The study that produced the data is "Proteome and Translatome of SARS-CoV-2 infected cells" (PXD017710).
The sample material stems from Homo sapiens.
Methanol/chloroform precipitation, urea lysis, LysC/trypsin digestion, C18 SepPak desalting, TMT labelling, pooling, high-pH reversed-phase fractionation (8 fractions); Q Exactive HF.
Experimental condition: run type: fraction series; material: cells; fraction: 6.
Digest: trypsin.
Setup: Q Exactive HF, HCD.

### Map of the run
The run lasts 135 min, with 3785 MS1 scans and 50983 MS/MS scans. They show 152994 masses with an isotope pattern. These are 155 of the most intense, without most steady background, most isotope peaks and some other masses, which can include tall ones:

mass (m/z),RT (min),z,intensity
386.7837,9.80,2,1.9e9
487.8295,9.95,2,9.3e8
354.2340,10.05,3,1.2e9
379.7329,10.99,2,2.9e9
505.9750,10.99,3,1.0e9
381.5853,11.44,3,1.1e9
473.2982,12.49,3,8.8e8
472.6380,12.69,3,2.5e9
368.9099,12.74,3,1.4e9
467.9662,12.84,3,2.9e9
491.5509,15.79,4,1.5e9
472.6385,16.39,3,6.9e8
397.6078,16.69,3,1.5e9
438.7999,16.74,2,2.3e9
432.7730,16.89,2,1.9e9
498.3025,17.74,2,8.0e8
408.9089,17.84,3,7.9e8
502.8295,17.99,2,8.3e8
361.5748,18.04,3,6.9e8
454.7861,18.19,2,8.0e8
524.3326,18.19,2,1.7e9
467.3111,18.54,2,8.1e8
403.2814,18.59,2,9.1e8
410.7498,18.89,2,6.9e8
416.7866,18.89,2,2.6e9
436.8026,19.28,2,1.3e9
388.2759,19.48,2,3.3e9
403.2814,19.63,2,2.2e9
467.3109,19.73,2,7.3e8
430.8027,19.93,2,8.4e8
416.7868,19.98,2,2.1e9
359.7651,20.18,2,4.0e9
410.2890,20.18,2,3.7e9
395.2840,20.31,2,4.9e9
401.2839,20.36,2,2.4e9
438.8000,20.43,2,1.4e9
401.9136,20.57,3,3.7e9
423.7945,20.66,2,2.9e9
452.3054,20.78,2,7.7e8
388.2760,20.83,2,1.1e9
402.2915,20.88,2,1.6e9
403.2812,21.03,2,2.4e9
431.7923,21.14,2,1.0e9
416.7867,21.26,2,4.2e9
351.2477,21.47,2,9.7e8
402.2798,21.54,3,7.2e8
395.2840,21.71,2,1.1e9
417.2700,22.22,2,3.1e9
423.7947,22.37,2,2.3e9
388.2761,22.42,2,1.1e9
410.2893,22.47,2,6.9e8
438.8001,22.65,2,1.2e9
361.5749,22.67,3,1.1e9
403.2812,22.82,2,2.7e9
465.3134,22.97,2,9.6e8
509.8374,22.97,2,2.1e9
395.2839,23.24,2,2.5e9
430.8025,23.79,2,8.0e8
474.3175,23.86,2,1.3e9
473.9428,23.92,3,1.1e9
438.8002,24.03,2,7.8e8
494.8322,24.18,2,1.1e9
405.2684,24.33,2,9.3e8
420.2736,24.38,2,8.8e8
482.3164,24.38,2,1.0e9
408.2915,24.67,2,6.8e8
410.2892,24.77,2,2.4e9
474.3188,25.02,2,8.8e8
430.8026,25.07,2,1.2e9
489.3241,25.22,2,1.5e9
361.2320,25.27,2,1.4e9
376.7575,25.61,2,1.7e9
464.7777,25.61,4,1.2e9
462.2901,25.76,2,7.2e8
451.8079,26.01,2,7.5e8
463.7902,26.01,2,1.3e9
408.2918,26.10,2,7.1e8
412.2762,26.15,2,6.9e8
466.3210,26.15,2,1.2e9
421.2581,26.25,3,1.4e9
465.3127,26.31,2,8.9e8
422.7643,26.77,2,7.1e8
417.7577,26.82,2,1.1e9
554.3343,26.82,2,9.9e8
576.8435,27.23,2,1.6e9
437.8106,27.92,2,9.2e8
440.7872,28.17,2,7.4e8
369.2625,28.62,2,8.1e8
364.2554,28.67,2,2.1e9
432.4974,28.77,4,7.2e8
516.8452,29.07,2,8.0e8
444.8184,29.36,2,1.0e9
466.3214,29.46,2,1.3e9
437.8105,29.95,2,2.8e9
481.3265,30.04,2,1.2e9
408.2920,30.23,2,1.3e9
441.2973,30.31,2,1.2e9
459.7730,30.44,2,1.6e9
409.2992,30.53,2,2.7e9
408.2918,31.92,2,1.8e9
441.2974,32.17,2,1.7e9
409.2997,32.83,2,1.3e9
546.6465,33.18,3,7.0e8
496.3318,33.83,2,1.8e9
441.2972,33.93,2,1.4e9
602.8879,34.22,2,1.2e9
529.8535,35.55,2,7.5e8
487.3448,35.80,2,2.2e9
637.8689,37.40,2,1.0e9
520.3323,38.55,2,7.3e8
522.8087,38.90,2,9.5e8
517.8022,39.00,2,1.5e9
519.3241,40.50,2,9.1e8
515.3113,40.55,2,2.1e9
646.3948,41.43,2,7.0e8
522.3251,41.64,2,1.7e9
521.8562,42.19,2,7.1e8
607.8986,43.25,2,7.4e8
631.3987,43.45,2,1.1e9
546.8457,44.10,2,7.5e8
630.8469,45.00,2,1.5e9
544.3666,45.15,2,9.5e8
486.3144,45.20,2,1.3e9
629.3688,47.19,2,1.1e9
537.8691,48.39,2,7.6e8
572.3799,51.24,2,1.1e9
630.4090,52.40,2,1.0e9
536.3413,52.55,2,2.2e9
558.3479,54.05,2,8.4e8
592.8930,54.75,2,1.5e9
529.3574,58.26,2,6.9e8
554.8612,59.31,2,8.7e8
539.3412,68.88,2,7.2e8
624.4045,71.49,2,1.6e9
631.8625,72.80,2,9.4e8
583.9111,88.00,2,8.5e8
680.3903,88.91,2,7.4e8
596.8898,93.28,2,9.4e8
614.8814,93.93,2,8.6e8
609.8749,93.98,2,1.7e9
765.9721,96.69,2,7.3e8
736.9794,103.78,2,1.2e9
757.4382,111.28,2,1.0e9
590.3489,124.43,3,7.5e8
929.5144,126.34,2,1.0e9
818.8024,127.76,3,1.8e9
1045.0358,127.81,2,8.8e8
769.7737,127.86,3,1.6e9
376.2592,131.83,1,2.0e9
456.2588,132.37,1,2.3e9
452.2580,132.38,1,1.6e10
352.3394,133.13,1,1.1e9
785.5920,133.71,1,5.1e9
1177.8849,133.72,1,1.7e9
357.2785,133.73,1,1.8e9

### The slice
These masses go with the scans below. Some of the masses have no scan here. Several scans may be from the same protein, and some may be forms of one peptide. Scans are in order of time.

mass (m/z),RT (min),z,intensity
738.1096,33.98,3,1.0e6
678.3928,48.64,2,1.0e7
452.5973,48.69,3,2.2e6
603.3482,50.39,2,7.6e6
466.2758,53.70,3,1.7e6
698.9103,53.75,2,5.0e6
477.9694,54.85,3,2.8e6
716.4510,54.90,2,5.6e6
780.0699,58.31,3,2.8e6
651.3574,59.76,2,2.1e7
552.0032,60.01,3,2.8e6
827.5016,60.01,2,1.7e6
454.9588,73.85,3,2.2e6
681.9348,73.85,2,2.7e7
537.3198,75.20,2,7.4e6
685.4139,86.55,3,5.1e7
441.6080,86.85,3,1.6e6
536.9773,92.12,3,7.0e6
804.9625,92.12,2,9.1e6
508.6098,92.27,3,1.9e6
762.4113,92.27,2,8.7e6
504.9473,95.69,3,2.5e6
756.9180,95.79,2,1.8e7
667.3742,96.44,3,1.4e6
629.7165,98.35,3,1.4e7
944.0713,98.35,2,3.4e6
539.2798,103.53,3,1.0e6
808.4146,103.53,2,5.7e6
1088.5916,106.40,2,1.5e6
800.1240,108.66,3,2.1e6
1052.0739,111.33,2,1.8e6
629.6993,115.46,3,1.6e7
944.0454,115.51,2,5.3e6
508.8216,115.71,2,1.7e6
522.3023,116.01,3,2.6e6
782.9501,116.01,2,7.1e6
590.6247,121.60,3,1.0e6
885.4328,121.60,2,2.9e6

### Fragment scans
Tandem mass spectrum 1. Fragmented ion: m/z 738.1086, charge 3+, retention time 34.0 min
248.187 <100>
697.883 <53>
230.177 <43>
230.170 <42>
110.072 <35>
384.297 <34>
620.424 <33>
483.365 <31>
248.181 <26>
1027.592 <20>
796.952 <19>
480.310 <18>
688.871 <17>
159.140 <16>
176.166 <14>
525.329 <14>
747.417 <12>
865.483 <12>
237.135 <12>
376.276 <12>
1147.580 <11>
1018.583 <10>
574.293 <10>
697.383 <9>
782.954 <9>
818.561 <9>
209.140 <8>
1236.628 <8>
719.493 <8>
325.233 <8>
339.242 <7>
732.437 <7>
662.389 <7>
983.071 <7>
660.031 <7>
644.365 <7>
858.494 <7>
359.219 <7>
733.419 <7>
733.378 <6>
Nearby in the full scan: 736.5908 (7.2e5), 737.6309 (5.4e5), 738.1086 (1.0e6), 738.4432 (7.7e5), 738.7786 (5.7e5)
Putative IDs: unknown

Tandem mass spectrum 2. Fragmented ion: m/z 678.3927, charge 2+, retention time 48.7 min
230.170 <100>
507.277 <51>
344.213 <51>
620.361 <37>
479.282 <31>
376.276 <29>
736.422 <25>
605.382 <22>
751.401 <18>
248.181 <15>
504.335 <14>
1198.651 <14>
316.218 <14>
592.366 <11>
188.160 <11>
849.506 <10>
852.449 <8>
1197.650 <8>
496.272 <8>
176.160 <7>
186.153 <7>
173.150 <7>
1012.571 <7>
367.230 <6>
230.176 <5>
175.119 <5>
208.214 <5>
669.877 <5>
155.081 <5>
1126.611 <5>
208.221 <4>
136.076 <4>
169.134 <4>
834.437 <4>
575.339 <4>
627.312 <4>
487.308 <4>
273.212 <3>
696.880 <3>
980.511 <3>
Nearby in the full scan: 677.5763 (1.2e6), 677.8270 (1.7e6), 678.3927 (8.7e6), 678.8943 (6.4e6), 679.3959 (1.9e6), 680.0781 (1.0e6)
Putative IDs:
#1 [+229.1629]-NYIMTQK[+229.1629] (0.99)
Source protein: 3-keto-steroid reductase/17-beta-hydroxysteroid dehydrogenase 7 (HSD17B7, P56937)
Ion assignments:
  230.170 whole tag
  507.277 b2
  344.213 b1
  620.361 b3
  479.282 a2
  376.276 y1
  736.422 y4
  605.382 y3
  751.401 b4
  504.335 y2
  316.218 a1
  592.366 a3
  849.506 y5
  852.449 b5
  1012.571 y6
  669.877 precursor-17^2
  136.076 Imm-Y
  834.437 b5-18
  487.308 y2-17
  980.511 b6

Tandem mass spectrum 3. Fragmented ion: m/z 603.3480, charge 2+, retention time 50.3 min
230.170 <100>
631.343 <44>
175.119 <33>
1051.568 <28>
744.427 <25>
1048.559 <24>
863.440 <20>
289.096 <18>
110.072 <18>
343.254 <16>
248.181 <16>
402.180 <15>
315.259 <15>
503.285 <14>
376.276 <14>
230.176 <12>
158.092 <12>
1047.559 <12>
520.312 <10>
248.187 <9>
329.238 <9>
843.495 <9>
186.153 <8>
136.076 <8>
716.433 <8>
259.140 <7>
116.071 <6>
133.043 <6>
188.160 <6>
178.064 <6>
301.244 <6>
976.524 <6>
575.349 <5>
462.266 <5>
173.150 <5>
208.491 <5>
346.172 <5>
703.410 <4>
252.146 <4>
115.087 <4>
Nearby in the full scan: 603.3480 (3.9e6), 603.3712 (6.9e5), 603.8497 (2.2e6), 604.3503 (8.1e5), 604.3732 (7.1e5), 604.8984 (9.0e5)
Putative IDs:
#1 [+229.1629]-IC[+57.0215]QIVSTR (0.99)
Source protein: Hexokinase-2 (HK2, P52789)
Ion assignments:
  230.170 whole tag
  631.343 b3
  175.119 y1
  744.427 b4
  863.440 y7
  343.254 b1
  402.180 int(C[+57.0215]QI)
  315.259 a1
  503.285 b2
  158.092 y1-17
  843.495 b5
  716.433 a4
  259.140 y2-17
  133.043 Imm-C(cam)
  575.349 y5
  462.266 y4
  346.172 y3-17
  703.410 y6

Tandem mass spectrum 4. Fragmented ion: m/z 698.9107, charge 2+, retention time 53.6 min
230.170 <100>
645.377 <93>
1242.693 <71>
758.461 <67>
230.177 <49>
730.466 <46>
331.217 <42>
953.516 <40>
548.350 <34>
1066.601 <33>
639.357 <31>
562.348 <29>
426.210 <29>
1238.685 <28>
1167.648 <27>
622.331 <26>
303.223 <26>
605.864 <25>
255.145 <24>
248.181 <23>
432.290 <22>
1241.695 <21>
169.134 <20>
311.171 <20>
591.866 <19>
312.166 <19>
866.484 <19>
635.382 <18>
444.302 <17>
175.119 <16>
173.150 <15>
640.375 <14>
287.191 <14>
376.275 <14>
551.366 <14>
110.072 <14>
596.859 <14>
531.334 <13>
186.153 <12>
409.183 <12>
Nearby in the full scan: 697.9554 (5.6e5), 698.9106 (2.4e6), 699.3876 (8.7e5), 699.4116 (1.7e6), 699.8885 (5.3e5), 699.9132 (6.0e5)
Putative IDs:
#1 [+229.1629]-TLSGGIPVNGPR (0.99)
Source protein: Guanylate-binding protein 2 (GBP2, P32456)
Ion assignments:
  230.170 whole tag
  645.377 b5
  758.461 b6
  730.466 a6
  331.217 b1
  953.516 y10
  1066.601 y11
  639.357 y6
  426.210 y4-17
  622.331 y6-17
  303.223 a1
  255.145 y2-17
  311.171 int(PVN)
  312.166 y3-17
  866.484 y9
  444.302 b2
  175.119 y1
  531.334 b3

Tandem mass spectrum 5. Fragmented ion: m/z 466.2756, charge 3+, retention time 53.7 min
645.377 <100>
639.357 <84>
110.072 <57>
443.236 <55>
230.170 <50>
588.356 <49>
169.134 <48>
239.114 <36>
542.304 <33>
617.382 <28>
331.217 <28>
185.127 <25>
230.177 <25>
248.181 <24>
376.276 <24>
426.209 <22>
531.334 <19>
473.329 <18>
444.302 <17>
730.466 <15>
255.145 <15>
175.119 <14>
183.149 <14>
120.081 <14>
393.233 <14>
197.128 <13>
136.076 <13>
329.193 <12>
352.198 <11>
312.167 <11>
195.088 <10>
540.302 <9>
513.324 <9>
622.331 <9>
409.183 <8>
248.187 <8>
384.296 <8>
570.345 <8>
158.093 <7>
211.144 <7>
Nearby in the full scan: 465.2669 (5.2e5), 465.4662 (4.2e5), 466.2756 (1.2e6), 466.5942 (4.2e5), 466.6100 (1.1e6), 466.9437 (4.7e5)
Same neutral mass as scan 4, in a different charge state and at about the same time. The peaks in common include scan 4's b1, b2, b3, b5, y1 and y6.
Putative IDs:
#1 [+229.1629]-TLSGGIPVNGPR (0.99)
Source protein: Guanylate-binding protein 2 (GBP2, P32456)
Ion assignments:
  645.377 b5
  639.357 y6
  443.236 y4
  230.170 whole tag
  588.356 b4
  169.134 int(PV-28)
  542.304 y5
  617.382 a5
  331.217 b1
  426.209 y4-17
  531.334 b3
  444.302 b2
  255.145 y2-17
  175.119 y1
  183.149 int(IP-28)
  197.128 int(PV)
  329.193 y3
  312.167 y3-17
  513.324 b3-18
  622.331 y6-17
  570.345 b4-18
  158.093 y1-17
  211.144 int(IP)

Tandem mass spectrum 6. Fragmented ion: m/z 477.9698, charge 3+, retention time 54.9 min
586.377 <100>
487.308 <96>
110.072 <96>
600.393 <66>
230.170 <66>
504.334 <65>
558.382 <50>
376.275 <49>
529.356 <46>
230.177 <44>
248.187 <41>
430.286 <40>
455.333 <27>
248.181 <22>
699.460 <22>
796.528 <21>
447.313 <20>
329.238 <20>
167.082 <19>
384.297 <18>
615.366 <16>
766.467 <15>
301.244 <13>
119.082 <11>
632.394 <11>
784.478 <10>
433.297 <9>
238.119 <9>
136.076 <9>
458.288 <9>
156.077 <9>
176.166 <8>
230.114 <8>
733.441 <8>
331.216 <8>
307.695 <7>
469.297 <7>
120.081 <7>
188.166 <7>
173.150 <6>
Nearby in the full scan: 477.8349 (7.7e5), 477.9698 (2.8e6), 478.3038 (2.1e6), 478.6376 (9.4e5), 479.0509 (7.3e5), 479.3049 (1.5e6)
Putative IDs:
#1 [+229.1629]-VTGVITQGAK[+229.1629] (0.99)
Source protein: EGF-like repeat and discoidin I-like domain-containing protein 3 (EDIL3, O43854)
Ion assignments:
  586.377 b4
  487.308 b3
  230.170 whole tag
  504.334 y3
  558.382 a4
  376.275 y1
  430.286 b2
  699.460 b5
  447.313 y2
  329.238 b1
  615.366 y4-17
  301.244 a1
  632.394 y4
  230.114 int(TQ)
  733.441 y5
  469.297 b3-18

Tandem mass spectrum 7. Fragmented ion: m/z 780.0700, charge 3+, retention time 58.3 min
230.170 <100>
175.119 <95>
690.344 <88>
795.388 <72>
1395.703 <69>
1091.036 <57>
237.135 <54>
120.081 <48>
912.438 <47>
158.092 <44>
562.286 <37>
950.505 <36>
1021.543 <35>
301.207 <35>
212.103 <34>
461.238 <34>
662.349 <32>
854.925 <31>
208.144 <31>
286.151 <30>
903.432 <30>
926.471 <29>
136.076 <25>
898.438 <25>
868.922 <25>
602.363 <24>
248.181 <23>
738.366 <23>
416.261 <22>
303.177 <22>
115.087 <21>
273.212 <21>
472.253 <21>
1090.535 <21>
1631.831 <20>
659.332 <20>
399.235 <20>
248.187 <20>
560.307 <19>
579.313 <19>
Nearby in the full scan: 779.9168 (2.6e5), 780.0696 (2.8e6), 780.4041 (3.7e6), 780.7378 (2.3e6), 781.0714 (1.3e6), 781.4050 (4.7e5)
Putative IDs:
#1 [+229.1629]-AC[+57.0215]TQPRPNYASNFSVIGAR (0.99)
Source protein: Cyclin-G-associated kinase (GAK, O14976)
Ion assignments:
  230.170 whole tag
  175.119 y1
  690.344 b4
  795.388 b12^2
  1395.703 y13
  120.081 Imm-F
  912.438 b14^2
  158.092 y1-17
  562.286 b3
  950.505 y9
  1021.543 y10
  301.207 b1
  212.103 int(PN)
  461.238 b2
  662.349 a4
  286.151 y3-17
  903.432 b14-18^2
  926.471 b6-17
  136.076 Imm-Y
  868.922 b13^2
  602.363 y6
  738.366 b11^2
  416.261 y4
  303.177 y3
  273.212 a1
  472.253 b6^2
  1631.831 y15-17
  659.332 b9^2
  399.235 y4-17

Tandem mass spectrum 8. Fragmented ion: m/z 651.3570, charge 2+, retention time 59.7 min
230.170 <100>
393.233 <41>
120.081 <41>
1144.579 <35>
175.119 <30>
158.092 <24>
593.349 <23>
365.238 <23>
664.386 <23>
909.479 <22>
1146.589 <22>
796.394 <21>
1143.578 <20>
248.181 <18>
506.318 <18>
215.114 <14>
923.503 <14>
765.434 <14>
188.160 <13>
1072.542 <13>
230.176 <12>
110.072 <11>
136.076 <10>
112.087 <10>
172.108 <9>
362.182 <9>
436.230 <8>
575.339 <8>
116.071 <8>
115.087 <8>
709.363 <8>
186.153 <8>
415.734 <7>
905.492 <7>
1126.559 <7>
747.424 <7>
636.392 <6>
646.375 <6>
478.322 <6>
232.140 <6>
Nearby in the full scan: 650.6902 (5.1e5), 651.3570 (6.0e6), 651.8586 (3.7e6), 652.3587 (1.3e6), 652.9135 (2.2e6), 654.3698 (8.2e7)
Putative IDs:
#1 [+229.1629]-YLSATTGFGR (0.99)
Source protein: 3-keto-steroid reductase/17-beta-hydroxysteroid dehydrogenase 7 (HSD17B7, P56937)
Ion assignments:
  230.170 whole tag
  393.233 b1
  120.081 Imm-F
  175.119 y1
  158.092 y1-17
  593.349 b3
  365.238 a1
  664.386 b4
  909.479 y9
  796.394 y8
  506.318 b2
  215.114 y2-17
  923.503 b7
  765.434 b5
  136.076 Imm-Y
  112.087 Imm-R-17
  362.182 y3-17
  436.230 y4
  575.339 b3-18
  709.363 y7
  905.492 b7-18
  747.424 b5-18
  636.392 a4
  646.375 b4-18
  478.322 a2
  232.140 y2

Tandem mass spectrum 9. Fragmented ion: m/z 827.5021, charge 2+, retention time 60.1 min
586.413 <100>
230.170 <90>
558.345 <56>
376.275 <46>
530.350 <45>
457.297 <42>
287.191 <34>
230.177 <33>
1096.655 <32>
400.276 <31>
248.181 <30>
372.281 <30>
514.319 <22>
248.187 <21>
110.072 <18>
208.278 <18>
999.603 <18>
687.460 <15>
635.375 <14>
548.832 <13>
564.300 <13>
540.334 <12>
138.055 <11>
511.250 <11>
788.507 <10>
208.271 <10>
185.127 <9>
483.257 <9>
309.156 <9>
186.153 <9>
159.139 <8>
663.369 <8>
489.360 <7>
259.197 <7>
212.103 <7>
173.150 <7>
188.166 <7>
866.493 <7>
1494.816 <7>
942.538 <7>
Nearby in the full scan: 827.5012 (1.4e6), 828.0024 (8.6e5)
Putative IDs:
#1 [+229.1629]-GIGTPPNTTPIK[+229.1629] (0.99)
Source protein: Histone-lysine N-methyltransferase NSD2 (NSD2, O96028)
Ion assignments:
  586.413 y3
  230.170 whole tag
  558.345 b4
  376.275 y1
  530.350 a4
  457.297 b3
  287.191 b1
  1096.655 y8
  400.276 b2
  372.281 a2
  999.603 y7
  687.460 y4
  548.832 y8^2
  540.334 b4-18
  511.250 int(PPNTT)
  788.507 y5
  309.156 int(PPN)
  489.360 y2
  259.197 a1
  212.103 int(PN)
  866.493 b7

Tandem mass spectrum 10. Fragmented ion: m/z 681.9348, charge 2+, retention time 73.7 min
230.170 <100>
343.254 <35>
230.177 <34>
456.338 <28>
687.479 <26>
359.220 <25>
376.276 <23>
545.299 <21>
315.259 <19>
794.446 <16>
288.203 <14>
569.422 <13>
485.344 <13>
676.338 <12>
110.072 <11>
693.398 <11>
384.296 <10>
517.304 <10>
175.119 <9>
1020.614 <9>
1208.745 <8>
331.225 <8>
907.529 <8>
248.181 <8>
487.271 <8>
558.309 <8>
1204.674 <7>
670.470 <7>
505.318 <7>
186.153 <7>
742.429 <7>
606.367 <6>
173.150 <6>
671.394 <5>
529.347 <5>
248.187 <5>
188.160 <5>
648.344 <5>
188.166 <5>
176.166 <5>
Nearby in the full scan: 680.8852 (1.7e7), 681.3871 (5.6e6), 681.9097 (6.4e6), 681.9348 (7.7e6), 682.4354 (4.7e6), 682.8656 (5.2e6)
Putative IDs:
#1 [+229.1629]-LLLTSTEK[+229.1629] (0.99)
Source protein: tRNA methyltransferase 10 homolog C (TRMT10C, Q7L0Y3)
Ion assignments:
  230.170 whole tag
  343.254 b1
  456.338 b2
  376.276 y1
  315.259 a1
  794.446 y5
  569.422 b3
  693.398 y4
  1020.614 y7
  907.529 y6
  670.470 b4
  505.318 y2
  606.367 y3

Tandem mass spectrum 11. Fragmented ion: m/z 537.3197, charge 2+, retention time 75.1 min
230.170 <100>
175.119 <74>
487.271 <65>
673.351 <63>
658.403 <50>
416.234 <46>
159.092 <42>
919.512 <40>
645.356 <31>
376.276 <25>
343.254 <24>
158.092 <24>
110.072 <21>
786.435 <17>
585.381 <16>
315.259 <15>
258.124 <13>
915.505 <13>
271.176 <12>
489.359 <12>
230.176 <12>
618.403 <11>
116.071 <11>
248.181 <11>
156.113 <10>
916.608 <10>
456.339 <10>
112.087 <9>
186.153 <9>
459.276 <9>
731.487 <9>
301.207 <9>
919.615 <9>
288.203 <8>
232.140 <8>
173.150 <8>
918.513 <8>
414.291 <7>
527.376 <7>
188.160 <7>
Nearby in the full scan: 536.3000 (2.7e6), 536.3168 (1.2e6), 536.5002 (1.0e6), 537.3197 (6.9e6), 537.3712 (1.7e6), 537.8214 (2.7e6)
Putative IDs:
#1 [+229.1629]-ADAWLLR (0.99)
Source protein: Transmembrane protein 160 (TMEM160, Q9NX00)
Ion assignments:
  230.170 whole tag
  175.119 y1
  487.271 b3
  673.351 b4
  658.403 y5
  416.234 b2
  159.092 Imm-W
  645.356 a4
  158.092 y1-17
  786.435 b5
  258.124 int(AW)
  271.176 y2-17
  112.087 Imm-R-17
  459.276 a3
  301.207 b1
  288.203 y2

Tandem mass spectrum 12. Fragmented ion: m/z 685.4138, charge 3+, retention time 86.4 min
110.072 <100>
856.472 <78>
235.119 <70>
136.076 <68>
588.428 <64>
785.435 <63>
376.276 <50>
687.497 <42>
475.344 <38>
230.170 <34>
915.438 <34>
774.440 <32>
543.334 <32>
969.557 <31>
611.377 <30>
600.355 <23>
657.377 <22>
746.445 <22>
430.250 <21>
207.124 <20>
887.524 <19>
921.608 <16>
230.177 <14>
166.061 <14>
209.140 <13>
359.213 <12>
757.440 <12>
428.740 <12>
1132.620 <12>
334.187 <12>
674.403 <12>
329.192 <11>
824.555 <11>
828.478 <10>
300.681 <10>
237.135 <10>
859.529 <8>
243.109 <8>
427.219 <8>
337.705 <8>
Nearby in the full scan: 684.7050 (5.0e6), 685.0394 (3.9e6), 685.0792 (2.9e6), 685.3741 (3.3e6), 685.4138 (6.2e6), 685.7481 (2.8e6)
Putative IDs: unassigned

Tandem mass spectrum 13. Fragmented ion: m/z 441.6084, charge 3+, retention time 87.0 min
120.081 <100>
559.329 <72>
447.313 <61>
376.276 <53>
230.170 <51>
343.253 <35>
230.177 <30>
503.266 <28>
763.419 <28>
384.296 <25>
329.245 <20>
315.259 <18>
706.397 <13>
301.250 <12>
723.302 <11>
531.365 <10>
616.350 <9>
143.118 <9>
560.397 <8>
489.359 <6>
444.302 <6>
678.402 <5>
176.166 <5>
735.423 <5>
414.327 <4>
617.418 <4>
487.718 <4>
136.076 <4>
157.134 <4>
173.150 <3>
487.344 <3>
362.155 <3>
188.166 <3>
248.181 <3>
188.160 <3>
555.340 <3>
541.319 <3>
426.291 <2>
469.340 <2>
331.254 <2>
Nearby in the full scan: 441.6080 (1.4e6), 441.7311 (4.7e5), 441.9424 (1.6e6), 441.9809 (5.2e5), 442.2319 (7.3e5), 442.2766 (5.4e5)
Putative IDs:
#1 [+229.1629]-ITDFGLAK[+229.1629] (0.99)
Source protein: Epidermal growth factor receptor (EGFR, P00533)
Ion assignments:
  120.081 Imm-F
  559.329 b3
  447.313 y2
  376.276 y1
  230.170 whole tag
  343.253 b1
  763.419 b5
  315.259 a1
  706.397 b4
  560.397 y3
  444.302 b2
  678.402 a4
  735.423 a5
  617.418 y4
  541.319 b3-18
  426.291 b2-18

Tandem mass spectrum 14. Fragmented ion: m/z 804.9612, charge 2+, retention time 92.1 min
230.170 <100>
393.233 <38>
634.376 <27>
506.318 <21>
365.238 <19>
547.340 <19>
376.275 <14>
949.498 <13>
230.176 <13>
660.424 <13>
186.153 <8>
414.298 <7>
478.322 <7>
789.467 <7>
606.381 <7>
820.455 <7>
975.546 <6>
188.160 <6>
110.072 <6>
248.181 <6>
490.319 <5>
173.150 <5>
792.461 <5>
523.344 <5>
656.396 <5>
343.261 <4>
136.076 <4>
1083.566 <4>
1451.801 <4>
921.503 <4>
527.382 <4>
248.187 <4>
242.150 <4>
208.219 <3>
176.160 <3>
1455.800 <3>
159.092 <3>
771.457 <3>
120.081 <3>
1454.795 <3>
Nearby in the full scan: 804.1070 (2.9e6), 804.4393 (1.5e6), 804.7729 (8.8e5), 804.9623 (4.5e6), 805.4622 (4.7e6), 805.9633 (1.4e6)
Putative IDs:
#1 [+229.1629]-YLQWEIGNK[+229.1629] (0.99)
Source protein: tRNA methyltransferase 10 homolog C (TRMT10C, Q7L0Y3)
Ion assignments:
  230.170 whole tag
  393.233 b1
  634.376 b3
  506.318 b2
  365.238 a1
  547.340 y3
  376.275 y1
  949.498 b5
  660.424 y4
  478.322 a2
  789.467 y5
  606.381 a3
  820.455 b4
  975.546 y6
  490.319 y2
  792.461 a4
  136.076 Imm-Y
  921.503 a5
  242.150 int(LQ)
  159.092 Imm-W
  771.457 y5-18

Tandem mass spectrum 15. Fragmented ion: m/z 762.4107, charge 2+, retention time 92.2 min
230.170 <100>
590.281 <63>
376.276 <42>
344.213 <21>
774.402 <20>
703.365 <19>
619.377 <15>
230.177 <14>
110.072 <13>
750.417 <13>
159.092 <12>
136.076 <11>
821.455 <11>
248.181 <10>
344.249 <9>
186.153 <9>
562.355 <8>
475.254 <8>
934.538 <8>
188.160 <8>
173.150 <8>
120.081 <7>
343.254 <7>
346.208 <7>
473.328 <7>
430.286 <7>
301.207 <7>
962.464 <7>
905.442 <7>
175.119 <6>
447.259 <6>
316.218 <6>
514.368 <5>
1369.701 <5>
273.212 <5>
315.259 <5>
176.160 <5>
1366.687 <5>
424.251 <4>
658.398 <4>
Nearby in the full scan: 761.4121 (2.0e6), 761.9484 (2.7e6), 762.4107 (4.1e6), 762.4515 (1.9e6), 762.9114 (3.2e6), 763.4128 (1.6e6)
Putative IDs:
#1 [+229.1629]-NMDIAMGWK[+229.1629] (0.99)
Source protein: tRNA methyltransferase 10 homolog C (TRMT10C, Q7L0Y3)
Ion assignments:
  230.170 whole tag
  590.281 b3
  376.276 y1
  344.213 b1
  774.402 b5
  703.365 b4
  619.377 y3
  750.417 y4
  159.092 Imm-W
  821.455 y5
  562.355 y2
  475.254 b2
  934.538 y6
  962.464 b7
  905.442 b6
  447.259 a2
  316.218 a1

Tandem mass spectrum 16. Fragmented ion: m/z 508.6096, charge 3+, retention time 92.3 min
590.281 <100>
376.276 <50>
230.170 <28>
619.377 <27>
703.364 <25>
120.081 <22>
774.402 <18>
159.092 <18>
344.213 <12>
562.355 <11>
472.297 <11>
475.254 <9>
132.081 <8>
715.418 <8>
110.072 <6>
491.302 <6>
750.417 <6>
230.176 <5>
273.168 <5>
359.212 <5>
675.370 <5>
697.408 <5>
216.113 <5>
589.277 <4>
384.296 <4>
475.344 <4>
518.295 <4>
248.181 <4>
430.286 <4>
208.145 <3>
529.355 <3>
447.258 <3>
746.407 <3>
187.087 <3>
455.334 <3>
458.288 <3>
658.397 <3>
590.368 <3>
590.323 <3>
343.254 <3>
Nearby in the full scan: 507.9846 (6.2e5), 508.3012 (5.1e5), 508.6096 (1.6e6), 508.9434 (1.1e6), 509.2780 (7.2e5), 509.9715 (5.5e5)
Same neutral mass as scan 15, in a different charge state and at about the same time. The peaks in common include that scan's b2, b3, b4, b5, y1, y2, y3 and y4.
Putative IDs:
#1 [+229.1629]-NMDIAMGWK[+229.1629] (0.99)
Source protein: tRNA methyltransferase 10 homolog C (TRMT10C, Q7L0Y3)
Ion assignments:
  590.281 b3
  376.276 y1
  230.170 whole tag
  619.377 y3
  703.364 b4
  774.402 b5
  159.092 Imm-W
  344.213 b1
  562.355 y2
  475.254 b2
  750.417 y4
  273.168 y2-17^2
  675.370 a4
  447.258 a2
  746.407 a5

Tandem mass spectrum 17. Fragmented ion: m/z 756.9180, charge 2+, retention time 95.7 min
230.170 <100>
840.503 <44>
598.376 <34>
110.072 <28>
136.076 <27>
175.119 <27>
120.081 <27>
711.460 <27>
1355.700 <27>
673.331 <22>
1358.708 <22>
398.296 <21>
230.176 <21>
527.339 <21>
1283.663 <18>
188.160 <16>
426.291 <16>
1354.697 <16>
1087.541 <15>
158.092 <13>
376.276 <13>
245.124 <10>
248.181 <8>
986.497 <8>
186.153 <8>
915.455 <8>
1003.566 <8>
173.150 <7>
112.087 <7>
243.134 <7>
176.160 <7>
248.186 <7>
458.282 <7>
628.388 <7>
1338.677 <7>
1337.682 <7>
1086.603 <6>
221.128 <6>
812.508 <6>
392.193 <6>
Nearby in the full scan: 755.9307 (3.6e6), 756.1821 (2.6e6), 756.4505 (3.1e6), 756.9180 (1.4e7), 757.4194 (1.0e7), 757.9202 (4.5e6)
Putative IDs:
#1 [+229.1629]-PVTALEYTFSR (0.99)
Source protein: Sodium/potassium-transporting ATPase subunit beta-3 (ATP1B3, P54709)
Ion assignments:
  230.170 whole tag
  840.503 b6
  598.376 b4
  136.076 Imm-Y
  175.119 y1
  120.081 Imm-F
  711.460 b5
  673.331 y5
  398.296 a2
  527.339 b3
  426.291 b2
  1087.541 y9
  158.092 y1-17
  245.124 y2-17
  986.497 y8
  915.455 y7
  1003.566 b7
  112.087 Imm-R-17
  243.134 int(LE)
  1086.603 b8-18
  812.508 a6
  392.193 y3-17

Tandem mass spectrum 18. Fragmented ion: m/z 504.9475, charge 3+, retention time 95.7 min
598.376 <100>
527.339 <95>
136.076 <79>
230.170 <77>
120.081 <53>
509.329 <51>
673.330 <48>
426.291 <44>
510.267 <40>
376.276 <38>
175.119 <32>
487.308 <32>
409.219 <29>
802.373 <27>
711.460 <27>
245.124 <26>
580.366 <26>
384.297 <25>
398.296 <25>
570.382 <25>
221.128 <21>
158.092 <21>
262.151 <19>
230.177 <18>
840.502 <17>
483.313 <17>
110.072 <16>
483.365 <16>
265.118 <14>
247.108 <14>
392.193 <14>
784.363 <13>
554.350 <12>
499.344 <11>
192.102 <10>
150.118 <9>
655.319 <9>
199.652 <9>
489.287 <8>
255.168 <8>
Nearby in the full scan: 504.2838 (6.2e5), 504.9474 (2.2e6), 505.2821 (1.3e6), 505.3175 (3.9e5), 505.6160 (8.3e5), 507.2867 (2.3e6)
Same neutral mass as scan 17, at another charge and at about the same time. Shared peaks include that scan's b2, b3, b4, b5, b6, y1 and y5.
Putative IDs:
#1 [+229.1629]-PVTALEYTFSR (0.99)
Source protein: Sodium/potassium-transporting ATPase subunit beta-3 (ATP1B3, P54709)
Ion assignments:
  598.376 b4
  527.339 b3
  136.076 Imm-Y
  230.170 whole tag
  120.081 Imm-F
  509.329 b3-18
  673.330 y5
  426.291 b2
  510.267 y4
  175.119 y1
  409.219 y3
  802.373 y6
  711.460 b5
  245.124 y2-17
  580.366 b4-18
  398.296 a2
  570.382 a4
  158.092 y1-17
  262.151 y2
  840.502 b6
  265.118 int(YT)
  247.108 int(YT-18)
  392.193 y3-17
  784.363 y6-18
  499.344 a3
  655.319 y5-18

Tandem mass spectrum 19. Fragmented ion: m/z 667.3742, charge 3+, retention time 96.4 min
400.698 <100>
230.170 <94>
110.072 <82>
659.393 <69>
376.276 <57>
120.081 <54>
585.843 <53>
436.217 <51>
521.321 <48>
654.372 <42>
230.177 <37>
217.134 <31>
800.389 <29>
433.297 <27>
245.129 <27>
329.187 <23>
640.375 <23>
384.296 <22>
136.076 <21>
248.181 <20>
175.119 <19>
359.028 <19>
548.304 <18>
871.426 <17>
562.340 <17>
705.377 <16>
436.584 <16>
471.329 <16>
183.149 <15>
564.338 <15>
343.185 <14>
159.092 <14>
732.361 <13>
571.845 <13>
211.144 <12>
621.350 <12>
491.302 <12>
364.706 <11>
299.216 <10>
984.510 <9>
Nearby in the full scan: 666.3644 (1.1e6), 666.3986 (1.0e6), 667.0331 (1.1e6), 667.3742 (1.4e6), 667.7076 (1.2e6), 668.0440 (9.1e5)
Putative IDs:
#1 [+229.1629]-FNGHDALPFIPADK[+229.1629] (0.99)
Source protein: Histone-lysine N-methyltransferase NSD2 (NSD2, O96028)
Ion assignments:
  400.698 b5^2
  230.170 whole tag
  110.072 Imm-H
  659.393 y4
  376.276 y1
  120.081 Imm-F
  436.217 b6^2
  217.134 int(PF-28)
  800.389 b5
  245.129 int(PF)
  548.304 b3
  871.426 b6
  562.340 y3
  183.149 int(LP-28)
  343.185 b4^2
  211.144 int(LP)
  491.302 y2
  984.510 b7

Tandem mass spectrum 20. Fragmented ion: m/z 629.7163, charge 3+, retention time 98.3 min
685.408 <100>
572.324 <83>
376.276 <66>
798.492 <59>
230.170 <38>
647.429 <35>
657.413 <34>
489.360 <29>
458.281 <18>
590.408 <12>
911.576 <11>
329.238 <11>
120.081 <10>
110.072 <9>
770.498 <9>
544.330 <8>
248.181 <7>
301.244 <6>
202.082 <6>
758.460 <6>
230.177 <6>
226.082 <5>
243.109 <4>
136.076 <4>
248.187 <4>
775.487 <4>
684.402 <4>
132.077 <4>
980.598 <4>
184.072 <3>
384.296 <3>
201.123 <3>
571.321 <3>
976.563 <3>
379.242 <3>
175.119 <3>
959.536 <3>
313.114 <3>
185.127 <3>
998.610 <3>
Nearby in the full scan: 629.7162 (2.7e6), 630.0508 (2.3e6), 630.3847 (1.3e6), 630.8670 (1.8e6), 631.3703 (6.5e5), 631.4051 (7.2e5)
Putative IDs:
#1 [+229.1629]-VENLLLSNQGTIK[+229.1629] (0.99)
Source protein: Cyclin-G-associated kinase (GAK, O14976)
Ion assignments:
  685.408 b4
  572.324 b3
  376.276 y1
  798.492 b5
  230.170 whole tag
  647.429 y4
  657.413 a4
  489.360 y2
  458.281 b2
  590.408 y3
  911.576 b6
  329.238 b1
  770.498 a5
  544.330 a3
  301.244 a1
  202.082 int(SN)
  758.460 y5-17
  243.109 int(NQ)
  775.487 y5
  980.598 b7-18
  184.072 int(SN-18)
  201.123 int(LS)
  976.563 y7
  379.242 y5-18^2
  959.536 y7-17
  998.610 b7

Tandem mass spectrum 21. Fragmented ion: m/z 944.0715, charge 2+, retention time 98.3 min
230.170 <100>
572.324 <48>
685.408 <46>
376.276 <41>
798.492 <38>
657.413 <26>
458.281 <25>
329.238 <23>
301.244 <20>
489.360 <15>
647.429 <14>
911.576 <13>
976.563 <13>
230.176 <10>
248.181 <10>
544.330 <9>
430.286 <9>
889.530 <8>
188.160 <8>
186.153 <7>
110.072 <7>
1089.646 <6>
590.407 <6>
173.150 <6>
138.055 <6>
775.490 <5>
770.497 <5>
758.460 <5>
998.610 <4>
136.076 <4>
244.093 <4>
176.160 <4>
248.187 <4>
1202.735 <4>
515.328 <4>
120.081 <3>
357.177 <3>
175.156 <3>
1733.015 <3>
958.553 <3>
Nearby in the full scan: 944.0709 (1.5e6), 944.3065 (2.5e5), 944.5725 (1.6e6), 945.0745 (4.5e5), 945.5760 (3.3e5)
Same neutral mass as scan 20, at another charge and at about the same time. Recurring here: scan 20's b6, b7, y1, y2, y3, y4, y5 and y7.
Putative IDs:
#1 [+229.1629]-VENLLLSNQGTIK[+229.1629] (0.99)
Source protein: Cyclin-G-associated kinase (GAK, O14976)
Ion assignments:
  230.170 whole tag
  572.324 b3
  685.408 b4
  376.276 y1
  798.492 b5
  657.413 a4
  458.281 b2
  329.238 b1
  301.244 a1
  489.360 y2
  647.429 y4
  911.576 b6
  976.563 y7
  544.330 a3
  430.286 a2
  889.530 y6
  1089.646 y8
  590.407 y3
  775.490 y5
  770.497 a5
  758.460 y5-17
  998.610 b7
  244.093 int(EN)
  1202.735 y9
  357.177 int(ENL)
  958.553 y7-18

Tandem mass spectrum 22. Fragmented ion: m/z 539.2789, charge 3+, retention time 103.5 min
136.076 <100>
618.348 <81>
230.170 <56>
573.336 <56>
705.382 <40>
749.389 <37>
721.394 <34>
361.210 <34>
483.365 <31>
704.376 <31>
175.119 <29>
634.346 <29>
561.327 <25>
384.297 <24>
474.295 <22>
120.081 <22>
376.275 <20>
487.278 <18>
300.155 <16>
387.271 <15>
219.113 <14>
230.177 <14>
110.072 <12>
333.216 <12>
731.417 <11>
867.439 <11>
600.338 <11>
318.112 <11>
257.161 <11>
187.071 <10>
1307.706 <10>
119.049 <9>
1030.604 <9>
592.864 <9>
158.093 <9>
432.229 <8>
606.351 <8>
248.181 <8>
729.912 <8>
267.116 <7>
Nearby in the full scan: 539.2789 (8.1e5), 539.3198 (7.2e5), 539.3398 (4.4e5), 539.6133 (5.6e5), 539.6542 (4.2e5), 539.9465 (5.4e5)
Putative IDs:
#1 [+229.1629]-MISGMYMGELVR (0.99)
Source protein: Hexokinase-2 (HK2, P52789)
Ion assignments:
  136.076 Imm-Y
  618.348 b4
  230.170 whole tag
  573.336 y5
  749.389 b5
  721.394 a5
  361.210 b1
  704.376 y6
  175.119 y1
  561.327 b3
  474.295 b2
  300.155 int(GEL)
  387.271 y3
  333.216 a1
  867.439 y7
  600.338 b4-18
  318.112 int(MGE)
  257.161 y2-17
  187.071 int(GE)
  158.093 y1-17

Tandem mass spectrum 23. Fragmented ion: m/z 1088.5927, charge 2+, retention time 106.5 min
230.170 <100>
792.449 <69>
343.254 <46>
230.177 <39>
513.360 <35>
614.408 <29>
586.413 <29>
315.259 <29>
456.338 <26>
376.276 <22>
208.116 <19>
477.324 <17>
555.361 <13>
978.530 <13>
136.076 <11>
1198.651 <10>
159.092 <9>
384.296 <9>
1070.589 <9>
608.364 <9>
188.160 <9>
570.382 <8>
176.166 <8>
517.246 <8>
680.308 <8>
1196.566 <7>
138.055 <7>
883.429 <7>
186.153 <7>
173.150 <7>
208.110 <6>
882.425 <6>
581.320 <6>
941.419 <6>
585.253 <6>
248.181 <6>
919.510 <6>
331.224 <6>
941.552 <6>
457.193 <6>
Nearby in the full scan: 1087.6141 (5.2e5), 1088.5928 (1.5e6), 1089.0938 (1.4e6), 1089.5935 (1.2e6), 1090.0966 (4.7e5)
Putative IDs:
#1 [+229.1629]-LLGTPTEEQWPSMTK[+229.1629] (0.99)
Source protein: Cyclin-dependent kinase 5 (CDK5, Q00535)
Ion assignments:
  230.170 whole tag
  792.449 y5
  343.254 b1
  513.360 b3
  614.408 b4
  586.413 a4
  315.259 a1
  456.338 b2
  376.276 y1
  477.324 y2
  978.530 y6
  1198.651 b9
  159.092 Imm-W
  1070.589 b8
  608.364 y3
  585.253 int(PTEEQ)
  941.552 b7
  457.193 int(PTEE)

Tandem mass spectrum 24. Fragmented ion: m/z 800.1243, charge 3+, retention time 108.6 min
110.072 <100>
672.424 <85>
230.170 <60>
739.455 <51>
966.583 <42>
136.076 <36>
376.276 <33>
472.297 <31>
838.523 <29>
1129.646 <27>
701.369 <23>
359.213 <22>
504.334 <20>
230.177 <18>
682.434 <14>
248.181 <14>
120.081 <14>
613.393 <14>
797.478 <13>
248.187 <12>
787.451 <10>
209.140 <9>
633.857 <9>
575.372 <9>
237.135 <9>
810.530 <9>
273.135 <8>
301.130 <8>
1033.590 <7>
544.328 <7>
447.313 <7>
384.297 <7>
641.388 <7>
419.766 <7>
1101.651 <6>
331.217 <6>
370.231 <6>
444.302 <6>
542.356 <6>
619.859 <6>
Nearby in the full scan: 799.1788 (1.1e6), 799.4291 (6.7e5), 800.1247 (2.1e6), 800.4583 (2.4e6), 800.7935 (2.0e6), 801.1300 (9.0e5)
Putative IDs:
#1 [+229.1629]-ELPLGVQYHVFVDPAGAK[+229.1629] (0.99)
Source protein: Fucose-1-phosphate guanylyltransferase (FPGT, O14772) (or a close relative)
Ion assignments:
  110.072 Imm-H
  672.424 y5
  230.170 whole tag
  739.455 b5
  966.583 b7
  136.076 Imm-Y
  376.276 y1
  472.297 b2
  838.523 b6
  1129.646 b8
  359.213 b1
  504.334 y3
  682.434 b4
  120.081 Imm-F
  787.451 y6
  209.140 int(HV-28)
  633.857 b9^2
  575.372 y4
  237.135 int(HV)
  810.530 a6
  273.135 int(YH-28)
  301.130 int(YH)
  1033.590 y8
  447.313 y2
  1101.651 a8
  331.217 a1
  444.302 a2

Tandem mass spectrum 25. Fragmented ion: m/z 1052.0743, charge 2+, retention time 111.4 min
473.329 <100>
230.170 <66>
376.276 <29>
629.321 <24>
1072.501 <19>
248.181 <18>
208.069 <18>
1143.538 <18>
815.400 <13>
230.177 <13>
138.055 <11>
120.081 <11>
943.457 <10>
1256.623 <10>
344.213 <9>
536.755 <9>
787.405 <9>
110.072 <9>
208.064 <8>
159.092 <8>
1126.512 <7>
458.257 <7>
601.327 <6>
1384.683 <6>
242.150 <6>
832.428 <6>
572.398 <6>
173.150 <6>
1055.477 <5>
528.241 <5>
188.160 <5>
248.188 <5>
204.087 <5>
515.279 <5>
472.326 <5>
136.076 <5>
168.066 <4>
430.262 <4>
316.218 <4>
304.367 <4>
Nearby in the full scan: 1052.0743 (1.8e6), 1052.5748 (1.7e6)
Putative IDs:
#1 [+229.1629]-NNGNWQEALQFVPK[+229.1629] (0.99)
Source protein: tRNA methyltransferase 10 homolog C (TRMT10C, Q7L0Y3)
Ion assignments:
  473.329 y2
  230.170 whole tag
  376.276 y1
  629.321 b4
  1072.501 b7
  1143.538 b8
  815.400 b5
  120.081 Imm-F
  943.457 b6
  1256.623 b9
  344.213 b1
  787.405 a5
  159.092 Imm-W
  1126.512 b8-17
  458.257 b2
  601.327 a4
  1384.683 b10
  242.150 int(LQ)
  572.398 y3
  1055.477 b7-17
  515.279 b3
  430.262 a2
  316.218 a1

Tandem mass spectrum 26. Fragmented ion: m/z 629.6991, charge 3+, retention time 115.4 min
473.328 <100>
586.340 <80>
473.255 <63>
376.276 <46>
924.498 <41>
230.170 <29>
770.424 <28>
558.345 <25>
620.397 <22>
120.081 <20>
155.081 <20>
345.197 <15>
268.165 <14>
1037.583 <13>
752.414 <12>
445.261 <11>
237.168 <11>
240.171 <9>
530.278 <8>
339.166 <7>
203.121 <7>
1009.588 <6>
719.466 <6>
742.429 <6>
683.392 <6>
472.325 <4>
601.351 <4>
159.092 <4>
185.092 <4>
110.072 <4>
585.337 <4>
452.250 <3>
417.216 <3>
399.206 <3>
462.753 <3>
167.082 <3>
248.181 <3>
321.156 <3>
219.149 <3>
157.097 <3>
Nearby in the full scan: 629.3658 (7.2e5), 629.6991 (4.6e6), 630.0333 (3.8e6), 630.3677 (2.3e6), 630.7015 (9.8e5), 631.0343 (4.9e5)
Putative IDs:
#1 [+229.1629]-DQIPSPGLMVFPK[+229.1629] (0.99)
Source protein: Sodium/potassium-transporting ATPase subunit beta-3 (ATP1B3, P54709)
Ion assignments:
  473.328 y2
  586.340 b3
  473.255 b2
  376.276 y1
  924.498 b7
  230.170 whole tag
  770.424 b5
  558.345 a3
  620.397 y3
  120.081 Imm-F
  155.081 int(PG)
  345.197 b1
  268.165 int(PGL)
  1037.583 b8
  752.414 b5-18
  445.261 a2
  237.168 y2^2
  339.166 int(PSPG)
  1009.588 a8
  719.466 y4
  742.429 a5
  683.392 b4
  185.092 int(PS)
  452.250 int(PSPGL)
  399.206 int(PGLM)
  167.082 int(PS-18)
  157.097 int(PS-28)

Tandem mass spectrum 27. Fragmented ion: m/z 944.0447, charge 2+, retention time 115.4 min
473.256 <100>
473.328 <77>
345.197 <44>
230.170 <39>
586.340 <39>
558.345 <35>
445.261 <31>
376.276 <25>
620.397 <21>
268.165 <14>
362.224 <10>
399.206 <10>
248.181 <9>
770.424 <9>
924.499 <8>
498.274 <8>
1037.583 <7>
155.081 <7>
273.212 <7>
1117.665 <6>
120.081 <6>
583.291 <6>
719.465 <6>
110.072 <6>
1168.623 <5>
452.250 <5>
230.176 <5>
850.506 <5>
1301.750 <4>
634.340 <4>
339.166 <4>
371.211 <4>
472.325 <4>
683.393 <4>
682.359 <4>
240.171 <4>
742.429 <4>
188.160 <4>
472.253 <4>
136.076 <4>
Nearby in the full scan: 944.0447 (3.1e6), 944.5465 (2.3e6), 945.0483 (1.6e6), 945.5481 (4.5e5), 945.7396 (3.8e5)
The same neutral mass as scan 26, at another charge and at about the same time. The peaks in common include scan 26's b4, b5, b7, b8, y1, y2, y3 and y4.
Putative IDs:
#1 [+229.1629]-DQIPSPGLMVFPK[+229.1629] (0.99)
Source protein: Sodium/potassium-transporting ATPase subunit beta-3 (ATP1B3, P54709)
Ion assignments:
  473.256 b2
  473.328 y2
  345.197 b1
  230.170 whole tag
  586.340 b3
  558.345 a3
  445.261 a2
  376.276 y1
  620.397 y3
  268.165 int(PGL)
  399.206 int(PGLM)
  770.424 b5
  924.499 b7
  498.274 int(PGLMV)
  1037.583 b8
  155.081 int(PG)
  1117.665 y8
  120.081 Imm-F
  583.291 int(PSPGLM)
  719.465 y4
  1168.623 b9
  452.250 int(PSPGL)
  850.506 y5
  1301.750 y10
  339.166 int(PSPG)
  683.393 b4
  742.429 a5

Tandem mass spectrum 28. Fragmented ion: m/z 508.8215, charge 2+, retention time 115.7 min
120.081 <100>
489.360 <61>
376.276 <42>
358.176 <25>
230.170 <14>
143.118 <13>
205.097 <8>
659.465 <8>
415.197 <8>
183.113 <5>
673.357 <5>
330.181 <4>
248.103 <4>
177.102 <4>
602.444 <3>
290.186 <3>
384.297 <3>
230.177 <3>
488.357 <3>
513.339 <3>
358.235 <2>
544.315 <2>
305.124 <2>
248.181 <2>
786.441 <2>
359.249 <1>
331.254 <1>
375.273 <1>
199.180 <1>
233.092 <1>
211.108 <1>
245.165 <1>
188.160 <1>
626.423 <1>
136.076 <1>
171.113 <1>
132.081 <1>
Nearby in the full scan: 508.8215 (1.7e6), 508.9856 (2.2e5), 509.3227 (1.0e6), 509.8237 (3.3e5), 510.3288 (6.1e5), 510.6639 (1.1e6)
Putative IDs:
#1 [+42.0106]-PAFLGLK[+229.1629] (0.55)
#2 [+42.0106]-PAFGLLK[+229.1629] (0.35)
Source protein: Actin-binding LIM protein 1 (ABLIM1, O14639), if the peptide is right
Ion assignments for the leading candidate:
  120.081 Imm-F
  489.360 y2
  376.276 y1
  358.176 b3
  230.170 whole tag
  143.118 int(LG-28)
  659.465 y4
  183.113 a2
  330.181 a3
  359.249 y1-17
  211.108 b2
  171.113 int(LG)

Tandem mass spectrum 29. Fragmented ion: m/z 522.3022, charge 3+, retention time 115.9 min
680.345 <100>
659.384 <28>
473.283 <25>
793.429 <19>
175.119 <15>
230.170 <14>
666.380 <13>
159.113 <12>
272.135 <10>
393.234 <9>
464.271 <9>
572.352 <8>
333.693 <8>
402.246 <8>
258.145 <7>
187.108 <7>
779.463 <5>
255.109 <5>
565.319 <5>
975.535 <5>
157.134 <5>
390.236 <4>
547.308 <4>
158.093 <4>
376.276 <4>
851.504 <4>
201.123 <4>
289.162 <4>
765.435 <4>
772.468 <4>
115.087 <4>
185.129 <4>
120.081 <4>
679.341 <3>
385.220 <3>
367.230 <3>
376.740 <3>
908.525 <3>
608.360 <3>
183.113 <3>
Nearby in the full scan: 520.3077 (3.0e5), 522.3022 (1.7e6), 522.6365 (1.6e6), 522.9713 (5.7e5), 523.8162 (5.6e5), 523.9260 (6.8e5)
Putative IDs:
#1 [+229.1629]-YATDLLSVALNR (0.99)
Source protein: 3-keto-steroid reductase/17-beta-hydroxysteroid dehydrogenase 7 (HSD17B7, P56937)
Ion assignments:
  680.345 b4
  659.384 y6
  473.283 y4
  793.429 b5
  175.119 y1
  230.170 whole tag
  159.113 int(SV-28)
  272.135 y2-17
  393.234 b1
  464.271 b2
  572.352 y5
  402.246 y3
  258.145 int(SVA)
  187.108 int(SV)
  565.319 b3
  975.535 b7-18
  157.134 int(AL-28)
  547.308 b3-18
  158.093 y1-17
  201.123 int(LS)
  289.162 y2
  765.435 a5
  772.468 y7
  185.129 int(AL)
  385.220 y3-17
  183.113 int(LS-18)

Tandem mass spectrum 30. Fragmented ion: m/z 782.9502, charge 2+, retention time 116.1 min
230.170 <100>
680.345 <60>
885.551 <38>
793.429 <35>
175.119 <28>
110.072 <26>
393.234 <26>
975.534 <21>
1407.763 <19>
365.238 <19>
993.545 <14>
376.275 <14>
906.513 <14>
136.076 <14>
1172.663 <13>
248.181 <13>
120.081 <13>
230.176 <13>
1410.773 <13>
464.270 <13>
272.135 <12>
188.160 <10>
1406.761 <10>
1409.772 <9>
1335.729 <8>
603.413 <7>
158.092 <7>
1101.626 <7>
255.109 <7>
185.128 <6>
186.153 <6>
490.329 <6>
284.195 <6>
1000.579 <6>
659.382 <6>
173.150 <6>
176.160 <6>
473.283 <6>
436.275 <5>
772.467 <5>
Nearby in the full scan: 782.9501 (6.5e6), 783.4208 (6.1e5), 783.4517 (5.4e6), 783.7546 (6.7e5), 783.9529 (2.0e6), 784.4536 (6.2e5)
Same neutral mass as scan 29, in a different charge state and at about the same time. Shared peaks include scan 29's b1, b2, b4, b5, y1, y4, y6 and y7.
Putative IDs:
#1 [+229.1629]-YATDLLSVALNR (0.99)
Source protein: 3-keto-steroid reductase/17-beta-hydroxysteroid dehydrogenase 7 (HSD17B7, P56937)
Ion assignments:
  230.170 whole tag
  680.345 b4
  885.551 y8
  793.429 b5
  175.119 y1
  393.234 b1
  975.534 b7-18
  365.238 a1
  993.545 b7
  906.513 b6
  136.076 Imm-Y
  1172.663 y11
  464.270 b2
  272.135 y2-17
  158.092 y1-17
  1101.626 y10
  185.128 int(AL)
  284.195 int(VAL)
  1000.579 y9
  659.382 y6
  473.283 y4
  436.275 a2
  772.467 y7

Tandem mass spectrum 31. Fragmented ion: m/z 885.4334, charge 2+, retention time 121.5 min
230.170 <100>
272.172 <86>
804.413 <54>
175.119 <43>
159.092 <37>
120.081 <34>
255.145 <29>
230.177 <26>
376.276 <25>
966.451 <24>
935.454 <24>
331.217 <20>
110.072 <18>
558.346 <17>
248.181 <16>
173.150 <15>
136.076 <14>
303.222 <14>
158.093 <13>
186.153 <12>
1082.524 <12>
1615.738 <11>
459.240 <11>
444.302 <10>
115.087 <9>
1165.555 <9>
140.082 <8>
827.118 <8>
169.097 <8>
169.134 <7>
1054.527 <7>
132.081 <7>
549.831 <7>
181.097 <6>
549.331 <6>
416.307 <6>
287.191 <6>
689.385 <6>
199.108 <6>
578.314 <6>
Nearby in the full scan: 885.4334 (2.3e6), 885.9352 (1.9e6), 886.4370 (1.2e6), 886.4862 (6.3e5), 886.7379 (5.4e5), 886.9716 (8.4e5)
Putative IDs:
#1 [+229.1629]-TLNMDMFTWEPR (0.99)
Source protein: EGF-like repeat and discoidin I-like domain-containing protein 3 (EDIL3, O43854)
Ion assignments:
  230.170 whole tag
  272.172 y2
  804.413 b5
  175.119 y1
  159.092 Imm-W
  120.081 Imm-F
  255.145 y2-17
  966.451 y7
  935.454 b6
  331.217 b1
  558.346 b3
  303.222 a1
  158.093 y1-17
  1082.524 b7
  444.302 b2
  1165.555 b8-18
  1054.527 a7
  416.307 a2
  689.385 b4

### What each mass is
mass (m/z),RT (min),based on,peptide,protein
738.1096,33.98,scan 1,unknown,-
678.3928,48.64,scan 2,[+229.1629]-NYIMTQK[+229.1629],HSD17B7
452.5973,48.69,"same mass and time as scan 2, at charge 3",[+229.1629]-NYIMTQK[+229.1629],HSD17B7
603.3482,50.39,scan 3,[+229.1629]-IC[+57.0215]QIVSTR,HK2
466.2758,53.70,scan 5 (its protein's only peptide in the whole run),[+229.1629]-TLSGGIPVNGPR,GBP2 (rests on one peptide)
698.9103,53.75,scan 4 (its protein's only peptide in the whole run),[+229.1629]-TLSGGIPVNGPR,GBP2 (rests on one peptide)
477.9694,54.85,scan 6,[+229.1629]-VTGVITQGAK[+229.1629],EDIL3
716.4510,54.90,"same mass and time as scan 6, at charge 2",[+229.1629]-VTGVITQGAK[+229.1629],EDIL3
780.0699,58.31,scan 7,[+229.1629]-AC[+57.0215]TQPRPNYASNFSVIGAR,GAK
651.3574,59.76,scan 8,[+229.1629]-YLSATTGFGR,HSD17B7
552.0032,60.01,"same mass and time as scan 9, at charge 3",[+229.1629]-GIGTPPNTTPIK[+229.1629],NSD2
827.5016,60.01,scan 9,[+229.1629]-GIGTPPNTTPIK[+229.1629],NSD2
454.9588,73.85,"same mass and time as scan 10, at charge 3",[+229.1629]-LLLTSTEK[+229.1629],TRMT10C
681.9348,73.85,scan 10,[+229.1629]-LLLTSTEK[+229.1629],TRMT10C
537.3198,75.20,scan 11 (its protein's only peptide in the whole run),[+229.1629]-ADAWLLR,TMEM160 (rests on one peptide)
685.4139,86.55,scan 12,unknown,-
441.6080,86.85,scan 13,[+229.1629]-ITDFGLAK[+229.1629],EGFR
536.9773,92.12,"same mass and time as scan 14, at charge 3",[+229.1629]-YLQWEIGNK[+229.1629],TRMT10C
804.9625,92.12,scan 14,[+229.1629]-YLQWEIGNK[+229.1629],TRMT10C
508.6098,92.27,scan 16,[+229.1629]-NMDIAMGWK[+229.1629],TRMT10C
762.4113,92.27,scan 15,[+229.1629]-NMDIAMGWK[+229.1629],TRMT10C
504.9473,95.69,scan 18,[+229.1629]-PVTALEYTFSR,ATP1B3
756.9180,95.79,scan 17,[+229.1629]-PVTALEYTFSR,ATP1B3
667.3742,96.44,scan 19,[+229.1629]-FNGHDALPFIPADK[+229.1629],NSD2
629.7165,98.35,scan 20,[+229.1629]-VENLLLSNQGTIK[+229.1629],GAK
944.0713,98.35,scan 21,[+229.1629]-VENLLLSNQGTIK[+229.1629],GAK
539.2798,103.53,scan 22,[+229.1629]-MISGMYMGELVR,HK2
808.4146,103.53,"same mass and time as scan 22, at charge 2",[+229.1629]-MISGMYMGELVR,HK2
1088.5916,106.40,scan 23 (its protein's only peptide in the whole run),[+229.1629]-LLGTPTEEQWPSMTK[+229.1629],CDK5 (rests on one peptide)
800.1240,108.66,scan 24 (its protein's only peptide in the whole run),[+229.1629]-ELPLGVQYHVFVDPAGAK[+229.1629],FPGT (or a close relative) (rests on one peptide)
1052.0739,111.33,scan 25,[+229.1629]-NNGNWQEALQFVPK[+229.1629],TRMT10C
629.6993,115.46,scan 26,[+229.1629]-DQIPSPGLMVFPK[+229.1629],ATP1B3
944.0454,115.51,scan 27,[+229.1629]-DQIPSPGLMVFPK[+229.1629],ATP1B3
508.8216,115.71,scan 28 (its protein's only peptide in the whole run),[+42.0106]-PAFLGLK[+229.1629] (uncertain),"ABLIM1, if the peptide is right (rests on one peptide)"
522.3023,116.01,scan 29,[+229.1629]-YATDLLSVALNR,HSD17B7
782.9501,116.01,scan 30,[+229.1629]-YATDLLSVALNR,HSD17B7
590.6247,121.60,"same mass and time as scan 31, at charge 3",[+229.1629]-TLNMDMFTWEPR,EDIL3
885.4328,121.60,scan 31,[+229.1629]-TLNMDMFTWEPR,EDIL3

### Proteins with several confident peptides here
- Scans 2, 8, 29 and 30: 3 peptides of 3-keto-steroid reductase/17-beta-hydroxysteroid dehydrogenase 7 (HSD17B7, P56937). These scans cover residues 198-209 and 285-301 of its 341 residues.
- Scans 3 and 22: 2 peptides of Hexokinase-2 (HK2, P52789). These scans cover residues 296-307 and 374-381 of its 917 residues.
- Scans 6 and 31: 2 peptides of EGF-like repeat and discoidin I-like domain-containing protein 3 (EDIL3, O43854). These scans cover residues 226-235 and 343-354 of its 480 residues.
- Scans 7, 20 and 21: 2 peptides of Cyclin-G-associated kinase (GAK, O14976). These scans cover residues 176-188 and 1141-1159 of its 1311 residues.
- Scans 9 and 19: 2 peptides of Histone-lysine N-methyltransferase NSD2 (NSD2, O96028). These scans cover residues 65-78 and 107-118 of its 1365 residues.
- Scans 10, 14, 15, 16 and 25: 4 peptides of tRNA methyltransferase 10 homolog C (TRMT10C, Q7L0Y3). These scans cover residues 186-194, 269-276, 341-349 and 365-378 of its 403 residues.
- Scans 17, 18, 26 and 27: 2 peptides of Sodium/potassium-transporting ATPase subunit beta-3 (ATP1B3, P54709). These scans cover residues 74-97 of its 279 residues.